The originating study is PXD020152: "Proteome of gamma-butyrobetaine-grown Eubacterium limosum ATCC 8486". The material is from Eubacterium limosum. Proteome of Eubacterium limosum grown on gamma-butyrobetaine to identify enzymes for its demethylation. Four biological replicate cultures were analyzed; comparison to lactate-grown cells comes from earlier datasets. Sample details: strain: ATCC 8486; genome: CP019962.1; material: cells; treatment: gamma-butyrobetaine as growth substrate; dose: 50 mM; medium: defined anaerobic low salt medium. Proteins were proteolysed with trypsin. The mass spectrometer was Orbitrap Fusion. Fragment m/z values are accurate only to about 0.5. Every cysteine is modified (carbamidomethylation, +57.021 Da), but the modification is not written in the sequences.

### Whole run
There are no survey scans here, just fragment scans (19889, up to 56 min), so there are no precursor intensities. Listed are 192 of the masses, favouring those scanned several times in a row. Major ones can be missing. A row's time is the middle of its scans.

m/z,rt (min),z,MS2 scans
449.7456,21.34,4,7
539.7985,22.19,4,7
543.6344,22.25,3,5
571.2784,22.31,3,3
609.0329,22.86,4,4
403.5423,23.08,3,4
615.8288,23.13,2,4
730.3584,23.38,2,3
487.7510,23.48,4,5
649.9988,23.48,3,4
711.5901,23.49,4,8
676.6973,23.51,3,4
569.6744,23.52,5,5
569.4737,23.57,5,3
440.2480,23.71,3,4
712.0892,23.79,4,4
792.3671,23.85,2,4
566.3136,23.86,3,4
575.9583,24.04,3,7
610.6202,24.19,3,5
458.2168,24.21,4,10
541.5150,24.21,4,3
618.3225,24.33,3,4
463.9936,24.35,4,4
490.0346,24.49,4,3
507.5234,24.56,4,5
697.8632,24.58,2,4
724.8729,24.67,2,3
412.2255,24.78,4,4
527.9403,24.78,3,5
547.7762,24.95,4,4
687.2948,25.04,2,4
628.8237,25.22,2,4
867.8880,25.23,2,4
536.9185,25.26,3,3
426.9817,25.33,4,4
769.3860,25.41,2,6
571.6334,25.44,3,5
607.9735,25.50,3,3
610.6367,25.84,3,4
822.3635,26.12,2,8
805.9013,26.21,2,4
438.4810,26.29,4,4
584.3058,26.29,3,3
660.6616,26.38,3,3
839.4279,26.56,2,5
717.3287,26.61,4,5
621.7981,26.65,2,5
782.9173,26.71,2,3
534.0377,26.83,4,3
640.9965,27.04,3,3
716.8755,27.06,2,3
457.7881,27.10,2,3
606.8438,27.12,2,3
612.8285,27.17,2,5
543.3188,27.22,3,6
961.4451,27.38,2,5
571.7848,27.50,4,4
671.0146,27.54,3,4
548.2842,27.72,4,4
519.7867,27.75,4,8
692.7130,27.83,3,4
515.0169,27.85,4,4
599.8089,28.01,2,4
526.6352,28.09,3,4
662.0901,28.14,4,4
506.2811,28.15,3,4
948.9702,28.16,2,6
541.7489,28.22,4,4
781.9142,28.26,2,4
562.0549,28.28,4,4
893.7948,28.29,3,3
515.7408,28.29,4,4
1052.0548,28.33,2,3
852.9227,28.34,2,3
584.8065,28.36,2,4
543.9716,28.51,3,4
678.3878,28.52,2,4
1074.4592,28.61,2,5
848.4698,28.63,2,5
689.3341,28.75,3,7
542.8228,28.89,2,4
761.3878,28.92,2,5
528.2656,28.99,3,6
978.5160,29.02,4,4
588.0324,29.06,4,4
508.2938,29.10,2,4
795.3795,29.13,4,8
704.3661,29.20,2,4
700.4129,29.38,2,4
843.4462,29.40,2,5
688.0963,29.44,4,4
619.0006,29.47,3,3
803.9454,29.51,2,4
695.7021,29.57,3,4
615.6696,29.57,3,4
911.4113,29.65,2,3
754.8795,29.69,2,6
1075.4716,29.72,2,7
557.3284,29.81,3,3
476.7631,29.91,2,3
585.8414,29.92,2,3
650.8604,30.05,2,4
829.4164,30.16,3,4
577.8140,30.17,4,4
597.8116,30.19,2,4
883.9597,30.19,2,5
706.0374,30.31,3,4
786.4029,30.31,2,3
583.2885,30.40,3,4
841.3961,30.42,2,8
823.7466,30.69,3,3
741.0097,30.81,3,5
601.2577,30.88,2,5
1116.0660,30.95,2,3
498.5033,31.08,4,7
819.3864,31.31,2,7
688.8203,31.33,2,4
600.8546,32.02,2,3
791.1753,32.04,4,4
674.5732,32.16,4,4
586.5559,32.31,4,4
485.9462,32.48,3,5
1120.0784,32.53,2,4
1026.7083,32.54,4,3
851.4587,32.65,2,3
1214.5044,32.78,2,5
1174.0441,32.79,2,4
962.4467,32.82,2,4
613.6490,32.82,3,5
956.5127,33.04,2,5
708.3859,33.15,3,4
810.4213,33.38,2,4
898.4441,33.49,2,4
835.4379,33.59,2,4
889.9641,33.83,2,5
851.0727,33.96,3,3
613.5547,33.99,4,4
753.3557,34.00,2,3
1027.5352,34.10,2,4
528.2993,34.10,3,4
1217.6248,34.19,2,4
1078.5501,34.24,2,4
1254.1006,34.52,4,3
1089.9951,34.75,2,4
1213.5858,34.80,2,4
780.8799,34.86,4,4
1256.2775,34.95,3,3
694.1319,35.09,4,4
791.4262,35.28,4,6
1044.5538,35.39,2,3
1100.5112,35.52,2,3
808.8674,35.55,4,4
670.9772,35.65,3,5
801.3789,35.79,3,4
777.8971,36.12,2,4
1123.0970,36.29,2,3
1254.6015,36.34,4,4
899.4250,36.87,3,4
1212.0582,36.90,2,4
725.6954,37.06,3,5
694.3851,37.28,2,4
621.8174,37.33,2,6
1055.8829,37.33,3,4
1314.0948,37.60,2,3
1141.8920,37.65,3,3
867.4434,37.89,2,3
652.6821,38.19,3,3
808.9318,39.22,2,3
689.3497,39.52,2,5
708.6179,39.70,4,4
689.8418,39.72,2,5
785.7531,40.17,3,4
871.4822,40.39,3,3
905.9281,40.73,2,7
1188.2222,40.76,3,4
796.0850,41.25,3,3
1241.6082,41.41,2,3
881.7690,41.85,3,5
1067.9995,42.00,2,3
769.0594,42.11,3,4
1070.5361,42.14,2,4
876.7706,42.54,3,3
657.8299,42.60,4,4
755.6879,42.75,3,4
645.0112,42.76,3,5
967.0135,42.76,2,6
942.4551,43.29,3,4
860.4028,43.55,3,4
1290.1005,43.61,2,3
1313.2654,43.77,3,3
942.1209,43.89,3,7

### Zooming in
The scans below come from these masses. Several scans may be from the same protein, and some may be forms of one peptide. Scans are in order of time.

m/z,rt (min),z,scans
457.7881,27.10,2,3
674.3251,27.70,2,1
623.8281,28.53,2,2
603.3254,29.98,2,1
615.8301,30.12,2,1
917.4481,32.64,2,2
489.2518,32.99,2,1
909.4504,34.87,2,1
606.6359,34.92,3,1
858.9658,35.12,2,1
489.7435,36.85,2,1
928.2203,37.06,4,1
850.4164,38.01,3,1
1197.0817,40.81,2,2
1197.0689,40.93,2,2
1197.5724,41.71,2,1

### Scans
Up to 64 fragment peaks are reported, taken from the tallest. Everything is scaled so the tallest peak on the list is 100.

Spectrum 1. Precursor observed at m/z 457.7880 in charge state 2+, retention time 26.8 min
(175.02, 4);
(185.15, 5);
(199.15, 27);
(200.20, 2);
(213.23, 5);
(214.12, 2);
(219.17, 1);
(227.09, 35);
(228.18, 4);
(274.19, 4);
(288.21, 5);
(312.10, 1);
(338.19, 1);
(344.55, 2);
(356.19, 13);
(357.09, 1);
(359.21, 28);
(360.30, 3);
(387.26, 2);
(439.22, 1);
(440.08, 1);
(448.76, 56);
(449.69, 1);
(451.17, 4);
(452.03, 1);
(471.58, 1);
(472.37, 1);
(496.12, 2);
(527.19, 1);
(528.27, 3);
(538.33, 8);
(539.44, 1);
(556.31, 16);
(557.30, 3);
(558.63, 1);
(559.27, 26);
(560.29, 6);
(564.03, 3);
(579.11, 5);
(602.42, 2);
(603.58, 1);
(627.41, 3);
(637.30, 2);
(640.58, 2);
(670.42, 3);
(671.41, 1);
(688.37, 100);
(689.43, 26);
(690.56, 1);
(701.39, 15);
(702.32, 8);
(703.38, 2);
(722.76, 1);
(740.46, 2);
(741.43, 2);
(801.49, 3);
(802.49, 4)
Proposed sequence: ILETVALR
Confidence in the match: firm, 99%
From: Type 1 encapsulin shell protein (B2M23_19830, A0AAC9W508)
Peaks accounted for:
mz,ion
175.02,y1
199.15,a2
227.09,b2
288.21,y2
356.19,b3
357.09,b3 iso1
359.21,y3
360.30,y3 iso1
448.76,precursor-H2O²⁺
528.27,a5
538.33,b5-H2O
539.44,b5-H2O iso1
556.31,b5
557.30,b5 iso1
559.27,y5
560.29,y5 iso1
627.41,b6
670.42,y6-H2O
688.37,y6
689.43,y6 iso1
740.46,b7
801.49,y7

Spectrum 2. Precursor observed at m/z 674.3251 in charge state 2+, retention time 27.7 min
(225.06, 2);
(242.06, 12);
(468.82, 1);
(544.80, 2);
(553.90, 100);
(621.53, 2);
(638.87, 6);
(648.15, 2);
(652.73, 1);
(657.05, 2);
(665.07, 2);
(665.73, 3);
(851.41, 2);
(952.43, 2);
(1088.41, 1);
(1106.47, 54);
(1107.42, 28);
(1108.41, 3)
Proposed sequence: IQPGTGMMEIDR
Confidence in the match: good, 90%
From: Type 1 encapsulin shell protein (B2M23_19830, A0AAC9W508)
Peaks accounted for:
mz,ion
225.06,b2-NH3
242.06,b2
544.80,y10-H2O²⁺
553.90,y10²⁺
1106.47,y10
1107.42,y10 iso1

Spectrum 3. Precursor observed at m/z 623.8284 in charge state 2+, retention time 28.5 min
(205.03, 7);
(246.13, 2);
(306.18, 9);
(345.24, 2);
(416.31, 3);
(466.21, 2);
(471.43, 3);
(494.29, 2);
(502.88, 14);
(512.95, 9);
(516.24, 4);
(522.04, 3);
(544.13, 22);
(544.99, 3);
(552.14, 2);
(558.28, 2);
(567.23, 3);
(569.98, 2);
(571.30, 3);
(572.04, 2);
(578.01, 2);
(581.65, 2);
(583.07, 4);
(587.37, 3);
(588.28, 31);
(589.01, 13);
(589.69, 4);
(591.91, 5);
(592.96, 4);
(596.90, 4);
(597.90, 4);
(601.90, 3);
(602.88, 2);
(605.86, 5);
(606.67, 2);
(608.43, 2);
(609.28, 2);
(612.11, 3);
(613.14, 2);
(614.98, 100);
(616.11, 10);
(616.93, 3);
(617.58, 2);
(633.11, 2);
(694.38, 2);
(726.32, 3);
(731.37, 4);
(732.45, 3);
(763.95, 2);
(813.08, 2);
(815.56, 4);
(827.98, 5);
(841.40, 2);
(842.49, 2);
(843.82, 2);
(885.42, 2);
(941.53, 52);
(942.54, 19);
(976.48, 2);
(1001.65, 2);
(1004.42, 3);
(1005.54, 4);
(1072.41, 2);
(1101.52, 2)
Proposed sequence: M(+15.99)GTPIDLSAVAR
Confidence in the match: firm, 99%
From: Type 1 encapsulin shell protein (B2M23_19830, A0AAC9W508)
Peaks accounted for:
mz,ion
205.03,b2
246.13,y2
306.18,b3
345.24,y3
416.31,y4
512.95,y10-H2O²⁺
516.24,b5
614.98,precursor-H2O²⁺
726.32,b7-H2O
731.37,y7
941.53,y9
942.54,y9 iso1
1072.41,b11

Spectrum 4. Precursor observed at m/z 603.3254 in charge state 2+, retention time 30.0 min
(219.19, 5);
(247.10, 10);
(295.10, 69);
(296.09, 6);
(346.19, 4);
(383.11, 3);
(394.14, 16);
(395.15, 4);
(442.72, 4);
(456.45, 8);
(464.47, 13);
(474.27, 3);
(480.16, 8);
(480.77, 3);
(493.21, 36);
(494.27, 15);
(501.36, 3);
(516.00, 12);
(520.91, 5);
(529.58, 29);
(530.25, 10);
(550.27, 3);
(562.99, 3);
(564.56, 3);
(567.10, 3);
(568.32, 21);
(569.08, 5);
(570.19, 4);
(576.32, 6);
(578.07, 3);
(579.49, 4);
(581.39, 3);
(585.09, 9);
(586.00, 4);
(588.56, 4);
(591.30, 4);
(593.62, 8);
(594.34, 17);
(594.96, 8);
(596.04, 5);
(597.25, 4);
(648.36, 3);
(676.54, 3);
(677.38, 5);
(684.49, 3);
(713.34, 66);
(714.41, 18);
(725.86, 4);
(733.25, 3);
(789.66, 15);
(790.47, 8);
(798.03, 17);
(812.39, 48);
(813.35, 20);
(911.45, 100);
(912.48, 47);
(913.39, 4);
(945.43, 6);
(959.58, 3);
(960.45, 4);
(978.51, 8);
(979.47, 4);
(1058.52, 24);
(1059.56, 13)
Proposed sequence: VKN(+0.98)GEAIVVFE
Confidence in the match: good, 90%
From: Type 1 encapsulin shell protein (B2M23_19830, A0AAC9W508)
Peaks accounted for:
mz,ion
295.10,y2
383.11,b4-NH3
394.14,y3
395.15,y3 iso1
456.45,b9²⁺
493.21,y4
494.27,y4 iso1
594.34,precursor-H2O²⁺
677.38,y6
713.34,b7
714.41,b7 iso1
812.39,b8
813.35,b8 iso1
911.45,b9
912.48,b9 iso1
960.45,y9-H2O
978.51,y9
979.47,y9 iso1
1058.52,b10
1059.56,b10 iso1

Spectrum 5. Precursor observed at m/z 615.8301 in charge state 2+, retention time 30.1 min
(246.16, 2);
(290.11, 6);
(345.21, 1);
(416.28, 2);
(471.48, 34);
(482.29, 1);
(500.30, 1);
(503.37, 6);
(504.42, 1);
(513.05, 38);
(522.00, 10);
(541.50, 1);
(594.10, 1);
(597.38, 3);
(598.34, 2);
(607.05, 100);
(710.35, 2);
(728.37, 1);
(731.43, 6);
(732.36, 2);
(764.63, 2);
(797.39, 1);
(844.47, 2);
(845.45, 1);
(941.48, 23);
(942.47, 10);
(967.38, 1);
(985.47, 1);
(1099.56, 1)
Compared with scan 3, the neutral mass is about 16.00 Da lighter. Shared peaks include that scan's y2, y3, y4, y7 and y9. Moved by the same mass: that scan's b3 to 290.11, b5 to 500.30.
Proposed sequence: MGTPIDLSAVAR
Confidence in the match: firm, 99%
From: Type 1 encapsulin shell protein (B2M23_19830, A0AAC9W508)
Peaks accounted for:
mz,ion
246.16,y2
290.11,b3
345.21,y3
416.28,y4
471.48,y9²⁺
482.29,b5-H2O
500.30,b5
503.37,y5
504.42,y5 iso1
513.05,y10-H2O²⁺
522.00,y10²⁺
597.38,b6-H2O
607.05,precursor-H2O²⁺
710.35,b7-H2O
728.37,b7
731.43,y7
732.36,y7 iso1
797.39,b8-H2O
844.47,y8
845.45,y8 iso1
941.48,y9
942.47,y9 iso1
985.47,b10

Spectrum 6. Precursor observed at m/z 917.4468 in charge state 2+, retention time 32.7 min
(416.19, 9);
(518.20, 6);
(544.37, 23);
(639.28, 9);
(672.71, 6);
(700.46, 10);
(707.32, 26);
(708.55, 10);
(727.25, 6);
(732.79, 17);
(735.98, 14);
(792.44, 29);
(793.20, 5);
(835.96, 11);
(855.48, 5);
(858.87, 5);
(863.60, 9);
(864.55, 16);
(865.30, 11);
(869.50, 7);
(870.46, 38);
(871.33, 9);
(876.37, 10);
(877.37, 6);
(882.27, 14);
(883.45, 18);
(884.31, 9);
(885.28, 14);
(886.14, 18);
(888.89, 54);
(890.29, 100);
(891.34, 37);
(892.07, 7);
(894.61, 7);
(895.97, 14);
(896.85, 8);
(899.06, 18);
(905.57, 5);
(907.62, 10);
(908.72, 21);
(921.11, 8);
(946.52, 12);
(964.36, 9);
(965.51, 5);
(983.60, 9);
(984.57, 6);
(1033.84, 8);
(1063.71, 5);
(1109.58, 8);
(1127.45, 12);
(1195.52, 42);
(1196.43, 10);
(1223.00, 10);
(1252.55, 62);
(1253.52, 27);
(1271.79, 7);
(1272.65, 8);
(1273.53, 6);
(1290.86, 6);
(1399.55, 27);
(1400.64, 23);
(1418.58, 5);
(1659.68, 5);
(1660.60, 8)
Proposed sequence: YSLAM(+15.99)GPDLYYQLQR
Confidence in the match: firm, 99%
From: Type 1 encapsulin shell protein (B2M23_19830, A0AAC9W508)
Peaks accounted for:
mz,ion
416.19,y3
544.37,y4
639.28,b6
700.46,y11²⁺
707.32,y5
735.98,y12²⁺
792.44,y13²⁺
835.96,y14²⁺
870.46,y6
871.33,y6 iso1
964.36,b9
983.60,y7
984.57,y7 iso1
1127.45,b10
1195.52,y9
1196.43,y9 iso1
1252.55,y10
1253.52,y10 iso1
1399.55,y11
1400.64,y11 iso1
1418.58,b12
1659.68,b14

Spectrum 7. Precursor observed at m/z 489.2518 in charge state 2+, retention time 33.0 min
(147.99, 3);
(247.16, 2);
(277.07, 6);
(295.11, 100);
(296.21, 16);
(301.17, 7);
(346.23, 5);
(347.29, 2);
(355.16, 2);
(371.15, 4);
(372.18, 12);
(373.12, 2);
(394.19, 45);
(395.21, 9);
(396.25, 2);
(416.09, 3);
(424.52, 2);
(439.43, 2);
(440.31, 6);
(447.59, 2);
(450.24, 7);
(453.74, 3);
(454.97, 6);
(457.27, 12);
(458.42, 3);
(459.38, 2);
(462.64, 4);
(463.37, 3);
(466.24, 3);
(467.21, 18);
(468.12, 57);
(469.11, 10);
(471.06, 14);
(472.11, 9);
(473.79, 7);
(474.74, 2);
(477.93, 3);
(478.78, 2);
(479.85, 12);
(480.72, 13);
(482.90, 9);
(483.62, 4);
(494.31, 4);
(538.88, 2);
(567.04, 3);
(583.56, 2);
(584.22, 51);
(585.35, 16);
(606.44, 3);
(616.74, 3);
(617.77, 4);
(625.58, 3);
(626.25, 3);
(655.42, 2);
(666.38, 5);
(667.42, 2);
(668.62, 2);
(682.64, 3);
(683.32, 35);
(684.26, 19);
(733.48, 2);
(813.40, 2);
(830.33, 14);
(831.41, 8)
Compared with scan 4, this peptide measures about 228.15 Da lighter. Shared peaks include that scan's y2 and y3. Moved by the same mass: that scan's b8 to 584.22 (b6 here), b9 to 683.32 (b7 here), b10 to 830.33 (b8 here).
Proposed sequence: NGEAIVVFE
Confidence in the match: firm, 99%
From: Type 1 encapsulin shell protein (B2M23_19830, A0AAC9W508)
Peaks accounted for:
mz,ion
147.99,y1
277.07,y2-H2O
295.11,y2
301.17,b3
355.16,b4-NH3
372.18,b4
373.12,b4 iso1
394.19,y3
395.21,y3 iso1
457.27,a5
467.21,b5-H2O
468.12,b5-NH3
469.11,b5-NH3 iso1
584.22,b6
585.35,b6 iso1
666.38,b7-NH3
667.42,b7-NH3 iso1
683.32,b7
684.26,b7 iso1
813.40,b8-NH3
830.33,b8
831.41,b8 iso1

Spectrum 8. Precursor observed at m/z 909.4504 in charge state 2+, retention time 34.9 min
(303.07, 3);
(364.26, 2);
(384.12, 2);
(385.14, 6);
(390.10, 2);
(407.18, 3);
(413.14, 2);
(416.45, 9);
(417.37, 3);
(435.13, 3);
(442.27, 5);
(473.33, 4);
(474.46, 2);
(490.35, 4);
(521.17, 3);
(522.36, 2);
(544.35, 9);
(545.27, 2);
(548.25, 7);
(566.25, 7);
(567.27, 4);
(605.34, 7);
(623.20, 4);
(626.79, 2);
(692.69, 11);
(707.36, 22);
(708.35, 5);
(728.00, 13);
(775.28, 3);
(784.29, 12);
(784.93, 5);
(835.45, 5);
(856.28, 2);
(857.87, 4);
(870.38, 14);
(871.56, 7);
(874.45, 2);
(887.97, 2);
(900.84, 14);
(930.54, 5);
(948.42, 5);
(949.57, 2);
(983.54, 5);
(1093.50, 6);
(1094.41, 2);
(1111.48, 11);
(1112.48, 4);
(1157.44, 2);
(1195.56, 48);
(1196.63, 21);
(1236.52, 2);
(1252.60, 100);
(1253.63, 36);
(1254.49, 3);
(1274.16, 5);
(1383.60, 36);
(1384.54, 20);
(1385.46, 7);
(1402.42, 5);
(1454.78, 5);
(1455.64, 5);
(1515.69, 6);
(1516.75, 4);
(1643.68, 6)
Against scan 6, this peptide measures about 15.99 Da lighter. Recurring here: that scan's y4, y5, y6, y7, y9 and y10. Shifted by that mass: that scan's b6 to 623.20, b9 to 948.42, b10 to 1111.48, b14 to 1643.68, y11 to 1383.60.
Proposed sequence: YSLAMGPDLYYQLQR
Confidence in the match: firm, 99%
From: Type 1 encapsulin shell protein (B2M23_19830, A0AAC9W508)
Peaks accounted for:
mz,ion
303.07,y2
364.26,b3
407.18,a4
435.13,b4
544.35,y4
545.27,y4 iso1
548.25,b5-H2O
566.25,b5
567.27,b5 iso1
605.34,b6-H2O
623.20,b6
692.69,y11²⁺
707.36,y5
708.35,y5 iso1
728.00,y12²⁺
784.29,y13²⁺
835.45,b8
870.38,y6
871.56,y6 iso1
930.54,b9-H2O
948.42,b9
949.57,b9 iso1
983.54,y7
1093.50,b10-H2O
1094.41,b10-H2O iso1
1111.48,b10
1112.48,b10 iso1
1195.56,y9
1196.63,y9 iso1
1252.60,y10
1253.63,y10 iso1
1383.60,y11
1384.54,y11 iso1
1454.78,y12
1455.64,y12 iso1
1515.69,b13
1516.75,b13 iso1
1643.68,b14

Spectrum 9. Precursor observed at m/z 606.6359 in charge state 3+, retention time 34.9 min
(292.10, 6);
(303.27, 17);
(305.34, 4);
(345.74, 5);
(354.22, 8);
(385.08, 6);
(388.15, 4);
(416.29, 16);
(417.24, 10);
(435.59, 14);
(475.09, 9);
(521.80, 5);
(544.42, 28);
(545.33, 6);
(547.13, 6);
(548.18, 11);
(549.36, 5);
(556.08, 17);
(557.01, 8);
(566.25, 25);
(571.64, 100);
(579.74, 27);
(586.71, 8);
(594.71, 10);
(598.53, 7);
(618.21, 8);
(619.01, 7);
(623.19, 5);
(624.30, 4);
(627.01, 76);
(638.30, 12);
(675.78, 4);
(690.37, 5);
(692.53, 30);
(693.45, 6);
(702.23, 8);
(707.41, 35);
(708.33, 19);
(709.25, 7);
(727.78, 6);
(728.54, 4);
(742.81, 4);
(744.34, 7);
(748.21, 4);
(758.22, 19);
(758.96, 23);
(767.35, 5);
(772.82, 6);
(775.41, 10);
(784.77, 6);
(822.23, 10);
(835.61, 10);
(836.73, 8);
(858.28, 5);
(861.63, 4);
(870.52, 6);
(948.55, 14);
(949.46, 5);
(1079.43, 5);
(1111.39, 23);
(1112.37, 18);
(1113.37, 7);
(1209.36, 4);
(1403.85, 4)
The same neutral mass as scan 8, at another charge and at about the same time. Recurring here: that scan's b9, b10, y2, y4, y5, y6, y11²⁺ and y13²⁺.
Proposed sequence: YSLAMGPDLYYQLQR
Confidence in the match: firm, 99%
From: Type 1 encapsulin shell protein (B2M23_19830, A0AAC9W508)
Peaks accounted for:
mz,ion
303.27,y2
416.29,y3
475.09,b9²⁺
544.42,y4
545.33,y4 iso1
566.25,b5
598.53,y9²⁺
623.19,b6
627.01,y10²⁺
690.37,y5-NH3
692.53,y11²⁺
702.23,b12²⁺
707.41,y5
708.33,y5 iso1
758.22,b13²⁺
775.41,y13-H2O²⁺
784.77,y13²⁺
822.23,b14²⁺
835.61,b8
870.52,y6
948.55,b9
949.46,b9 iso1
1111.39,b10
1112.37,b10 iso1

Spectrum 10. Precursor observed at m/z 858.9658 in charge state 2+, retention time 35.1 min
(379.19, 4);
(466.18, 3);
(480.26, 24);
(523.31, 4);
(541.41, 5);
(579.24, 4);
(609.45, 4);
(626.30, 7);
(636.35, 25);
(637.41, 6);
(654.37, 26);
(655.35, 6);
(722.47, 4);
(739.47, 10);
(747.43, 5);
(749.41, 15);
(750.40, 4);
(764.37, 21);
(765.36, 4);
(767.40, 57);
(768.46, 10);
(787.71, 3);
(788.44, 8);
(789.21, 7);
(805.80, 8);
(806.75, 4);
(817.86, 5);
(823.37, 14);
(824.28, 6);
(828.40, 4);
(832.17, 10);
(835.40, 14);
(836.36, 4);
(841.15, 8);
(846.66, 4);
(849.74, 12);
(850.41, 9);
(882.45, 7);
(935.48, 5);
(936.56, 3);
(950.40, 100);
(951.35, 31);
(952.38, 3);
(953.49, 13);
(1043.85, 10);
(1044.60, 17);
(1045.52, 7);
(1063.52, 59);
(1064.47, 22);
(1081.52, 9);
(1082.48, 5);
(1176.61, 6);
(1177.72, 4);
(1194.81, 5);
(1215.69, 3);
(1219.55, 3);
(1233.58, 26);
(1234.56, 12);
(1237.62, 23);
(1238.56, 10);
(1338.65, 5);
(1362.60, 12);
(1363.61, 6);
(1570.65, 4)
Proposed sequence: ALGLEGLLN(+0.98)AQGVTTMK
Confidence in the match: firm, 99%
From: Type 1 encapsulin shell protein (B2M23_19830, A0AAC9W508)
Peaks accounted for:
mz,ion
379.19,y3
466.18,b5-H2O
480.26,y4
541.41,b6
579.24,y5
626.30,a7
636.35,y6 or b7-H2O
654.37,b7
655.35,b7 iso1
739.47,a8
747.43,y7-NH3
749.41,b8-H2O
750.40,b8-H2O iso1
764.37,y7
765.36,y7 iso1
767.40,b8
768.46,b8 iso1
823.37,y16²⁺
835.40,y8
836.36,y8 iso1
849.74,precursor-H2O²⁺
882.45,b9
935.48,b10-H2O
950.40,y9
951.35,y9 iso1
953.49,b10
1063.52,y10
1064.47,y10 iso1
1081.52,b11
1082.48,b11 iso1
1176.61,y11
1177.72,y11 iso1
1215.69,y12-H2O
1219.55,b13-H2O
1233.58,y12
1234.56,y12 iso1
1237.62,b13
1238.56,b13 iso1
1338.65,b14
1362.60,y13
1363.61,y13 iso1
1570.65,b16

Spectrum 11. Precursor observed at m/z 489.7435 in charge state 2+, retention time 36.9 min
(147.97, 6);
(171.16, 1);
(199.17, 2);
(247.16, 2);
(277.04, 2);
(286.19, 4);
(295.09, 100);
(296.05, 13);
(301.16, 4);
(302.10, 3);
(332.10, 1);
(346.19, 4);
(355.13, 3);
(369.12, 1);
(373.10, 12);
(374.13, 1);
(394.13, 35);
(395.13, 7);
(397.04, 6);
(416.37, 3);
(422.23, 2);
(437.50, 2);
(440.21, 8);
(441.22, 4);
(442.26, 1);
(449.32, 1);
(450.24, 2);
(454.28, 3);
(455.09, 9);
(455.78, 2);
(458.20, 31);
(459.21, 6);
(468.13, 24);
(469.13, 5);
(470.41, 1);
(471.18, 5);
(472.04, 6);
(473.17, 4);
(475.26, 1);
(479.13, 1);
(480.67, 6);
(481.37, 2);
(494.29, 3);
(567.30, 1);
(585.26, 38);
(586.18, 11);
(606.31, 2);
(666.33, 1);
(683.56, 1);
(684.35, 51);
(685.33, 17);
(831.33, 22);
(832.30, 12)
Relative to scan 7, this peptide measures about 0.98 Da heavier. Shared peaks include that scan's y1, y2 and y3.
Proposed sequence: N(+0.98)GEAIVVFE
Confidence in the match: good, 95%
From: Type 1 encapsulin shell protein (B2M23_19830, A0AAC9W508)
Peaks accounted for:
mz,ion
147.97,y1
277.04,y2-H2O
295.09,y2
302.10,b3
355.13,b4-H2O
373.10,b4
374.13,b4 iso1
394.13,y3
395.13,y3 iso1
458.20,a5
468.13,b5-H2O
480.67,precursor-H2O²⁺
585.26,b6
586.18,b6 iso1
606.31,y5
684.35,b7
685.33,b7 iso1
831.33,b8
832.30,b8 iso1

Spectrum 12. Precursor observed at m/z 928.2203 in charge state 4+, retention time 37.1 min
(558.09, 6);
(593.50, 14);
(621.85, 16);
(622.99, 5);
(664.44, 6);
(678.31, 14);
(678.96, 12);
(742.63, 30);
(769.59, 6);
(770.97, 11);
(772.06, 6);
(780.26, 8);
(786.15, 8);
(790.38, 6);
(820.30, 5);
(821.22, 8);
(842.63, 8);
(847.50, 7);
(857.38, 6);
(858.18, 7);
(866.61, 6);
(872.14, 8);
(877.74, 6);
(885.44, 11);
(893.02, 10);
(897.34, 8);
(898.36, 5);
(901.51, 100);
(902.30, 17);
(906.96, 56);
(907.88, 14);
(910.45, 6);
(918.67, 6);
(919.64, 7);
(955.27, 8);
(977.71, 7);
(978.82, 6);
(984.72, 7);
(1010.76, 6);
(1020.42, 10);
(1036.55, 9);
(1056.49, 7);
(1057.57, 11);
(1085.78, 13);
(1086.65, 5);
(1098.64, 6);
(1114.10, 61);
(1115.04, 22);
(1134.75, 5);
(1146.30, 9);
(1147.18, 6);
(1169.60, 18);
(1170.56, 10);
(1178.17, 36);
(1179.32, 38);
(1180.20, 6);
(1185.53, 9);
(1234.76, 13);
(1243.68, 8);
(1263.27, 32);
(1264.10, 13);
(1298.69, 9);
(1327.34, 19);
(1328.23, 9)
Proposed sequence: RFLPLYGPLGAGIQGVNVDAQTKEEEFEDDFVR
Confidence in the match: firm, 99%
From: Type 1 encapsulin shell protein (B2M23_19830, A0AAC9W508)
Peaks accounted for:
mz,ion
593.50,b11²⁺ or y9²⁺
621.85,b12²⁺
678.31,b13²⁺
742.63,b14²⁺
770.97,b15²⁺
780.26,y6
790.38,b6
847.50,b7
877.74,b17²⁺
885.44,y24³⁺ or b25³⁺
910.45,y7-NH3
984.72,b19²⁺
1056.49,y8
1057.57,b9
1085.78,y18²⁺
1114.10,y19²⁺
1134.75,b22²⁺
1178.17,y20²⁺
1179.32,b32³⁺
1185.53,y9 or b11
1234.76,y21²⁺
1263.27,y22²⁺ or b24²⁺
1298.69,y23²⁺
1327.34,y24²⁺

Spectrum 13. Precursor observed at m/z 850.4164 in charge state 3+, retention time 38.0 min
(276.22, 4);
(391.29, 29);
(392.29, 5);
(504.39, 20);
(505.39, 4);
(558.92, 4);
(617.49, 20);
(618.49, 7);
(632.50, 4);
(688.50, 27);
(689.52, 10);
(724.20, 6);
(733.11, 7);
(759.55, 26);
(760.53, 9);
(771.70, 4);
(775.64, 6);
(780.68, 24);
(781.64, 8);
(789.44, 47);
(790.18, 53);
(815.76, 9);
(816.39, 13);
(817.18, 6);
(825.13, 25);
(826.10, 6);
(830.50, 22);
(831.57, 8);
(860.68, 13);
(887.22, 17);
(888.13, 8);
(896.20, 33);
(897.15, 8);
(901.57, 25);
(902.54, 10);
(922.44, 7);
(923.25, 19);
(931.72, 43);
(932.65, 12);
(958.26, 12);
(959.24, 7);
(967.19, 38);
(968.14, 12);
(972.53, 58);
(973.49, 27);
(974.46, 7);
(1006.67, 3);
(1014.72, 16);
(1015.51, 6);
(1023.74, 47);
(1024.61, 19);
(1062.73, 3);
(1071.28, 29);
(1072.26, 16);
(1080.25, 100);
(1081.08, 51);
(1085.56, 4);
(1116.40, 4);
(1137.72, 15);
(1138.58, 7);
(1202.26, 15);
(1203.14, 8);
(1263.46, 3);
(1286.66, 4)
Proposed sequence: REDWGTGENAFSNIAAAAALLDEK
Confidence in the match: firm, 99%
From: Type 1 encapsulin shell protein (B2M23_19830, A0AAC9W508)
Peaks accounted for:
mz,ion
276.22,y2
391.29,y3
392.29,y3 iso1
504.39,y4
505.39,y4 iso1
558.92,b10²⁺
617.49,y5
618.49,y5 iso1
632.50,b11²⁺
688.50,y6
689.52,y6 iso1
733.11,b13²⁺
759.55,y7
760.53,y7 iso1
780.68,b14-H2O²⁺
789.44,b14²⁺
825.13,b15²⁺
830.50,y8
831.57,y8 iso1
860.68,b16²⁺
887.22,b17-H2O²⁺
896.20,b17²⁺
901.57,y9
902.54,y9 iso1
931.72,b18²⁺
958.26,b19-H2O²⁺
967.19,b19²⁺
972.53,y10
973.49,y10 iso1
1014.72,b20-H2O²⁺
1023.74,b20²⁺
1071.28,b21-H2O²⁺
1080.25,b21²⁺
1137.72,b22²⁺
1202.26,b23²⁺
1286.66,y13

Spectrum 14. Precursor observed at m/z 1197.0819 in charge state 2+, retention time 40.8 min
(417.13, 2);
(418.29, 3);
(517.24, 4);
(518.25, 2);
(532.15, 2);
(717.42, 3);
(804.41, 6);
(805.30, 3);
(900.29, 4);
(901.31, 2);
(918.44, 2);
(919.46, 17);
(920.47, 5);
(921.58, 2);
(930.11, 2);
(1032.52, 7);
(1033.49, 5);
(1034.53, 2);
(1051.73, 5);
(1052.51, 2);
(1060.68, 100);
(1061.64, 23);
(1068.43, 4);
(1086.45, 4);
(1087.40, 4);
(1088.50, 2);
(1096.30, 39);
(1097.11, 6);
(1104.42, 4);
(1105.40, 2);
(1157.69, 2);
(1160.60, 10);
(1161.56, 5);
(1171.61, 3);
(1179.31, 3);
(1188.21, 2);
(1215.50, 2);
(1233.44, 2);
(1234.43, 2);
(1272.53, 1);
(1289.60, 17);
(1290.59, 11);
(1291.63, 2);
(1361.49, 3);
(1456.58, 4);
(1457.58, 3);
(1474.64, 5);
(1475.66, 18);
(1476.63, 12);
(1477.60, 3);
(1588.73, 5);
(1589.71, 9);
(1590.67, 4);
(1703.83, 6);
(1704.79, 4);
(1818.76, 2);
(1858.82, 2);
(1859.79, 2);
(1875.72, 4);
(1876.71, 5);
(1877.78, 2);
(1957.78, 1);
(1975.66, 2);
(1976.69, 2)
Proposed sequence: TTAPFGDDLWEQIDSTVVEAAK
Confidence in the match: firm, 99%
From: Type 1 encapsulin shell protein (B2M23_19830, A0AAC9W508)
Peaks accounted for:
mz,ion
418.29,y4
517.24,y5
717.42,y7
804.41,y8
805.30,b8
900.29,b9-H2O
901.31,b9-H2O iso1
918.44,b9
919.46,y9
920.47,y9 iso1
1032.52,y10
1033.49,y10 iso1
1060.68,y19²⁺
1086.45,b10-H2O
1096.30,y20²⁺
1104.42,b10
1105.40,b10 iso1
1160.60,y11
1161.56,y11 iso1
1188.21,precursor-H2O²⁺
1215.50,b11-H2O
1233.44,b11
1234.43,b11 iso1
1289.60,y12
1290.59,y12 iso1
1361.49,b12
1456.58,b13-H2O
1474.64,b13
1475.66,y13
1476.63,y13 iso1
1588.73,y14
1589.71,b14
1590.67,b14 iso1
1703.83,y15
1704.79,y15 iso1
1818.76,y16
1875.72,y17
1957.78,b18-H2O

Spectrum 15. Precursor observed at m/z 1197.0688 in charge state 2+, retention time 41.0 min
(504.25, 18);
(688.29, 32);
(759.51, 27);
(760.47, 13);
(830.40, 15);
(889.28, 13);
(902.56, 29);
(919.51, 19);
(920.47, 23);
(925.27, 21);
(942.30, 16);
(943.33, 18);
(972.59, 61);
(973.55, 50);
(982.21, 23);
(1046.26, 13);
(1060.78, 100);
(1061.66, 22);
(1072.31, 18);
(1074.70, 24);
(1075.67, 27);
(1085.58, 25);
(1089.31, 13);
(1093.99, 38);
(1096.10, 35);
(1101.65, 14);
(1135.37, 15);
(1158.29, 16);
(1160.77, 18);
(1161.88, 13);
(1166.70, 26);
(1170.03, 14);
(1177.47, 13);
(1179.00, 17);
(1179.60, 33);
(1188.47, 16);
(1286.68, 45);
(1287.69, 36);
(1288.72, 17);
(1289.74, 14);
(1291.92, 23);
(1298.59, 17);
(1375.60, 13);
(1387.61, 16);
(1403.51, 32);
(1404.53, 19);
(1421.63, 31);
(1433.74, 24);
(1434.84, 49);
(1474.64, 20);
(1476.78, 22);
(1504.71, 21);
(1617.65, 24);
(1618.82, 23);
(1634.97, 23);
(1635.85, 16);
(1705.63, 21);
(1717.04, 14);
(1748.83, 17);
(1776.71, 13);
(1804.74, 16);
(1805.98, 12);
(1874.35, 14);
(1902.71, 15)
Compared with scan 13, the neutral mass is about 156.10 Da lighter. The peaks in common include scan 13's y4, y6, y7, y8, y10 and y13.
Proposed sequence: EDWGTGENAFSNIAAAAALLDEK
Confidence in the match: firm, 99%
From: Type 1 encapsulin shell protein (B2M23_19830, A0AAC9W508)
Peaks accounted for:
mz,ion
504.25,y4
688.29,y6
759.51,y7
760.47,y7 iso1
830.40,y8
889.28,b8
942.30,b9-H2O
943.33,b9-NH3
972.59,y10
982.21,y20²⁺
1085.58,y11
1177.47,b11-NH3
1286.68,y13
1287.69,y13 iso1
1403.51,b13-H2O
1421.63,b13
1433.74,y14
1474.64,b14-H2O
1504.71,y15
1617.65,b16-NH3
1618.82,y16
1705.63,b17
1776.71,b18

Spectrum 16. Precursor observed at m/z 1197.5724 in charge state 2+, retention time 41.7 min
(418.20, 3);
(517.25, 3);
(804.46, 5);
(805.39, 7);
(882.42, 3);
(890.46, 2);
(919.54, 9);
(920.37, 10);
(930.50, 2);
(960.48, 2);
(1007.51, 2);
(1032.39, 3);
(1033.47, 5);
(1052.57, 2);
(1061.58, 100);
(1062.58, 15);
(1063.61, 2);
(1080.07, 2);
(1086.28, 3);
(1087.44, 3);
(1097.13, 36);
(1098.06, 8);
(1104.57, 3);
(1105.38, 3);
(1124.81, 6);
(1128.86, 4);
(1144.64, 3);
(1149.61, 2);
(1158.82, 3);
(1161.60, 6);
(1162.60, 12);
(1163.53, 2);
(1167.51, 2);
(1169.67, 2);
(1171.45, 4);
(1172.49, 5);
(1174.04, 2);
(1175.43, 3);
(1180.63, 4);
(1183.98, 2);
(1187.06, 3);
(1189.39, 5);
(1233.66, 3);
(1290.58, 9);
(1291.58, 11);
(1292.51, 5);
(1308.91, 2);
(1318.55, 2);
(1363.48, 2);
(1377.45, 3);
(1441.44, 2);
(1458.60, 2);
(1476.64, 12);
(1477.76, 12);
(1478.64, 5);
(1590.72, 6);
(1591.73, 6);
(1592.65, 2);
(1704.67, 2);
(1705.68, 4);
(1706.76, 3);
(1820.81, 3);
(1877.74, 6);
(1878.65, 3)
Compared with scan 14, the neutral mass is about 0.98 Da heavier. Recurring here: scan 14's b8, b10, b11, y4, y5, y8, y9 and y10.
Proposed sequence: TTAPFGDDLWEQ(+0.98)IDSTVVEAAK
Confidence in the match: fair, 80%
From: Type 1 encapsulin shell protein (B2M23_19830, A0AAC9W508), if the peptide is right
Peaks accounted for:
mz,ion
418.20,y4
517.25,y5
804.46,y8
805.39,b8
890.46,a9
919.54,y9
1032.39,y10
1104.57,b10
1144.64,y11-NH3
1161.60,y11
1233.66,b11
1290.58,y12
1476.64,y13
1477.76,y13 iso1
1590.72,b14
1591.73,b14 iso1
1877.74,b17
1878.65,b17 iso1

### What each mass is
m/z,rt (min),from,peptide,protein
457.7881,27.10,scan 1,ILETVALR,Type 1 encapsulin shell protein (A0AAC9W508)
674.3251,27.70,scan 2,IQPGTGMMEIDR,Type 1 encapsulin shell protein (A0AAC9W508)
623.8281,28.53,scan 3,M(+15.99)GTPIDLSAVAR,Type 1 encapsulin shell protein (A0AAC9W508)
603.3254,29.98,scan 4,VKN(+0.98)GEAIVVFE,Type 1 encapsulin shell protein (A0AAC9W508)
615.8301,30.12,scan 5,MGTPIDLSAVAR,Type 1 encapsulin shell protein (A0AAC9W508)
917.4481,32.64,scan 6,YSLAM(+15.99)GPDLYYQLQR,Type 1 encapsulin shell protein (A0AAC9W508)
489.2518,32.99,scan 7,NGEAIVVFE,Type 1 encapsulin shell protein (A0AAC9W508)
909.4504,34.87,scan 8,YSLAMGPDLYYQLQR,Type 1 encapsulin shell protein (A0AAC9W508)
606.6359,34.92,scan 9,YSLAMGPDLYYQLQR,Type 1 encapsulin shell protein (A0AAC9W508)
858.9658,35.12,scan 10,ALGLEGLLN(+0.98)AQGVTTMK,Type 1 encapsulin shell protein (A0AAC9W508)
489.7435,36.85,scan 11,N(+0.98)GEAIVVFE,Type 1 encapsulin shell protein (A0AAC9W508)
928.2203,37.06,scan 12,RFLPLYGPLGAGIQGVNVDAQTKEEEFEDDFVR,Type 1 encapsulin shell protein (A0AAC9W508)
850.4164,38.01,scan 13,REDWGTGENAFSNIAAAAALLDEK,Type 1 encapsulin shell protein (A0AAC9W508)
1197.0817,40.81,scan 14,TTAPFGDDLWEQIDSTVVEAAK,Type 1 encapsulin shell protein (A0AAC9W508)
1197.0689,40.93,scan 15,EDWGTGENAFSNIAAAAALLDEK,Type 1 encapsulin shell protein (A0AAC9W508)
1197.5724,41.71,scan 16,TTAPFGDDLWEQ(+0.98)IDSTVVEAAK (uncertain),"Type 1 encapsulin shell protein (A0AAC9W508), if the peptide is right"

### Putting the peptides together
- Scans 1, 2, 3, 4, 5, 6, 7, 8, 9, 10, 11, 12, 13, 14 and 15: 11 peptides of Type 1 encapsulin shell protein (B2M23_19830, A0AAC9W508). These scans cover residues 7-28, 35-67, 96-107, 126-166, 172-198 and 251-269 of its 269 residues. Scan 16 may belong here too.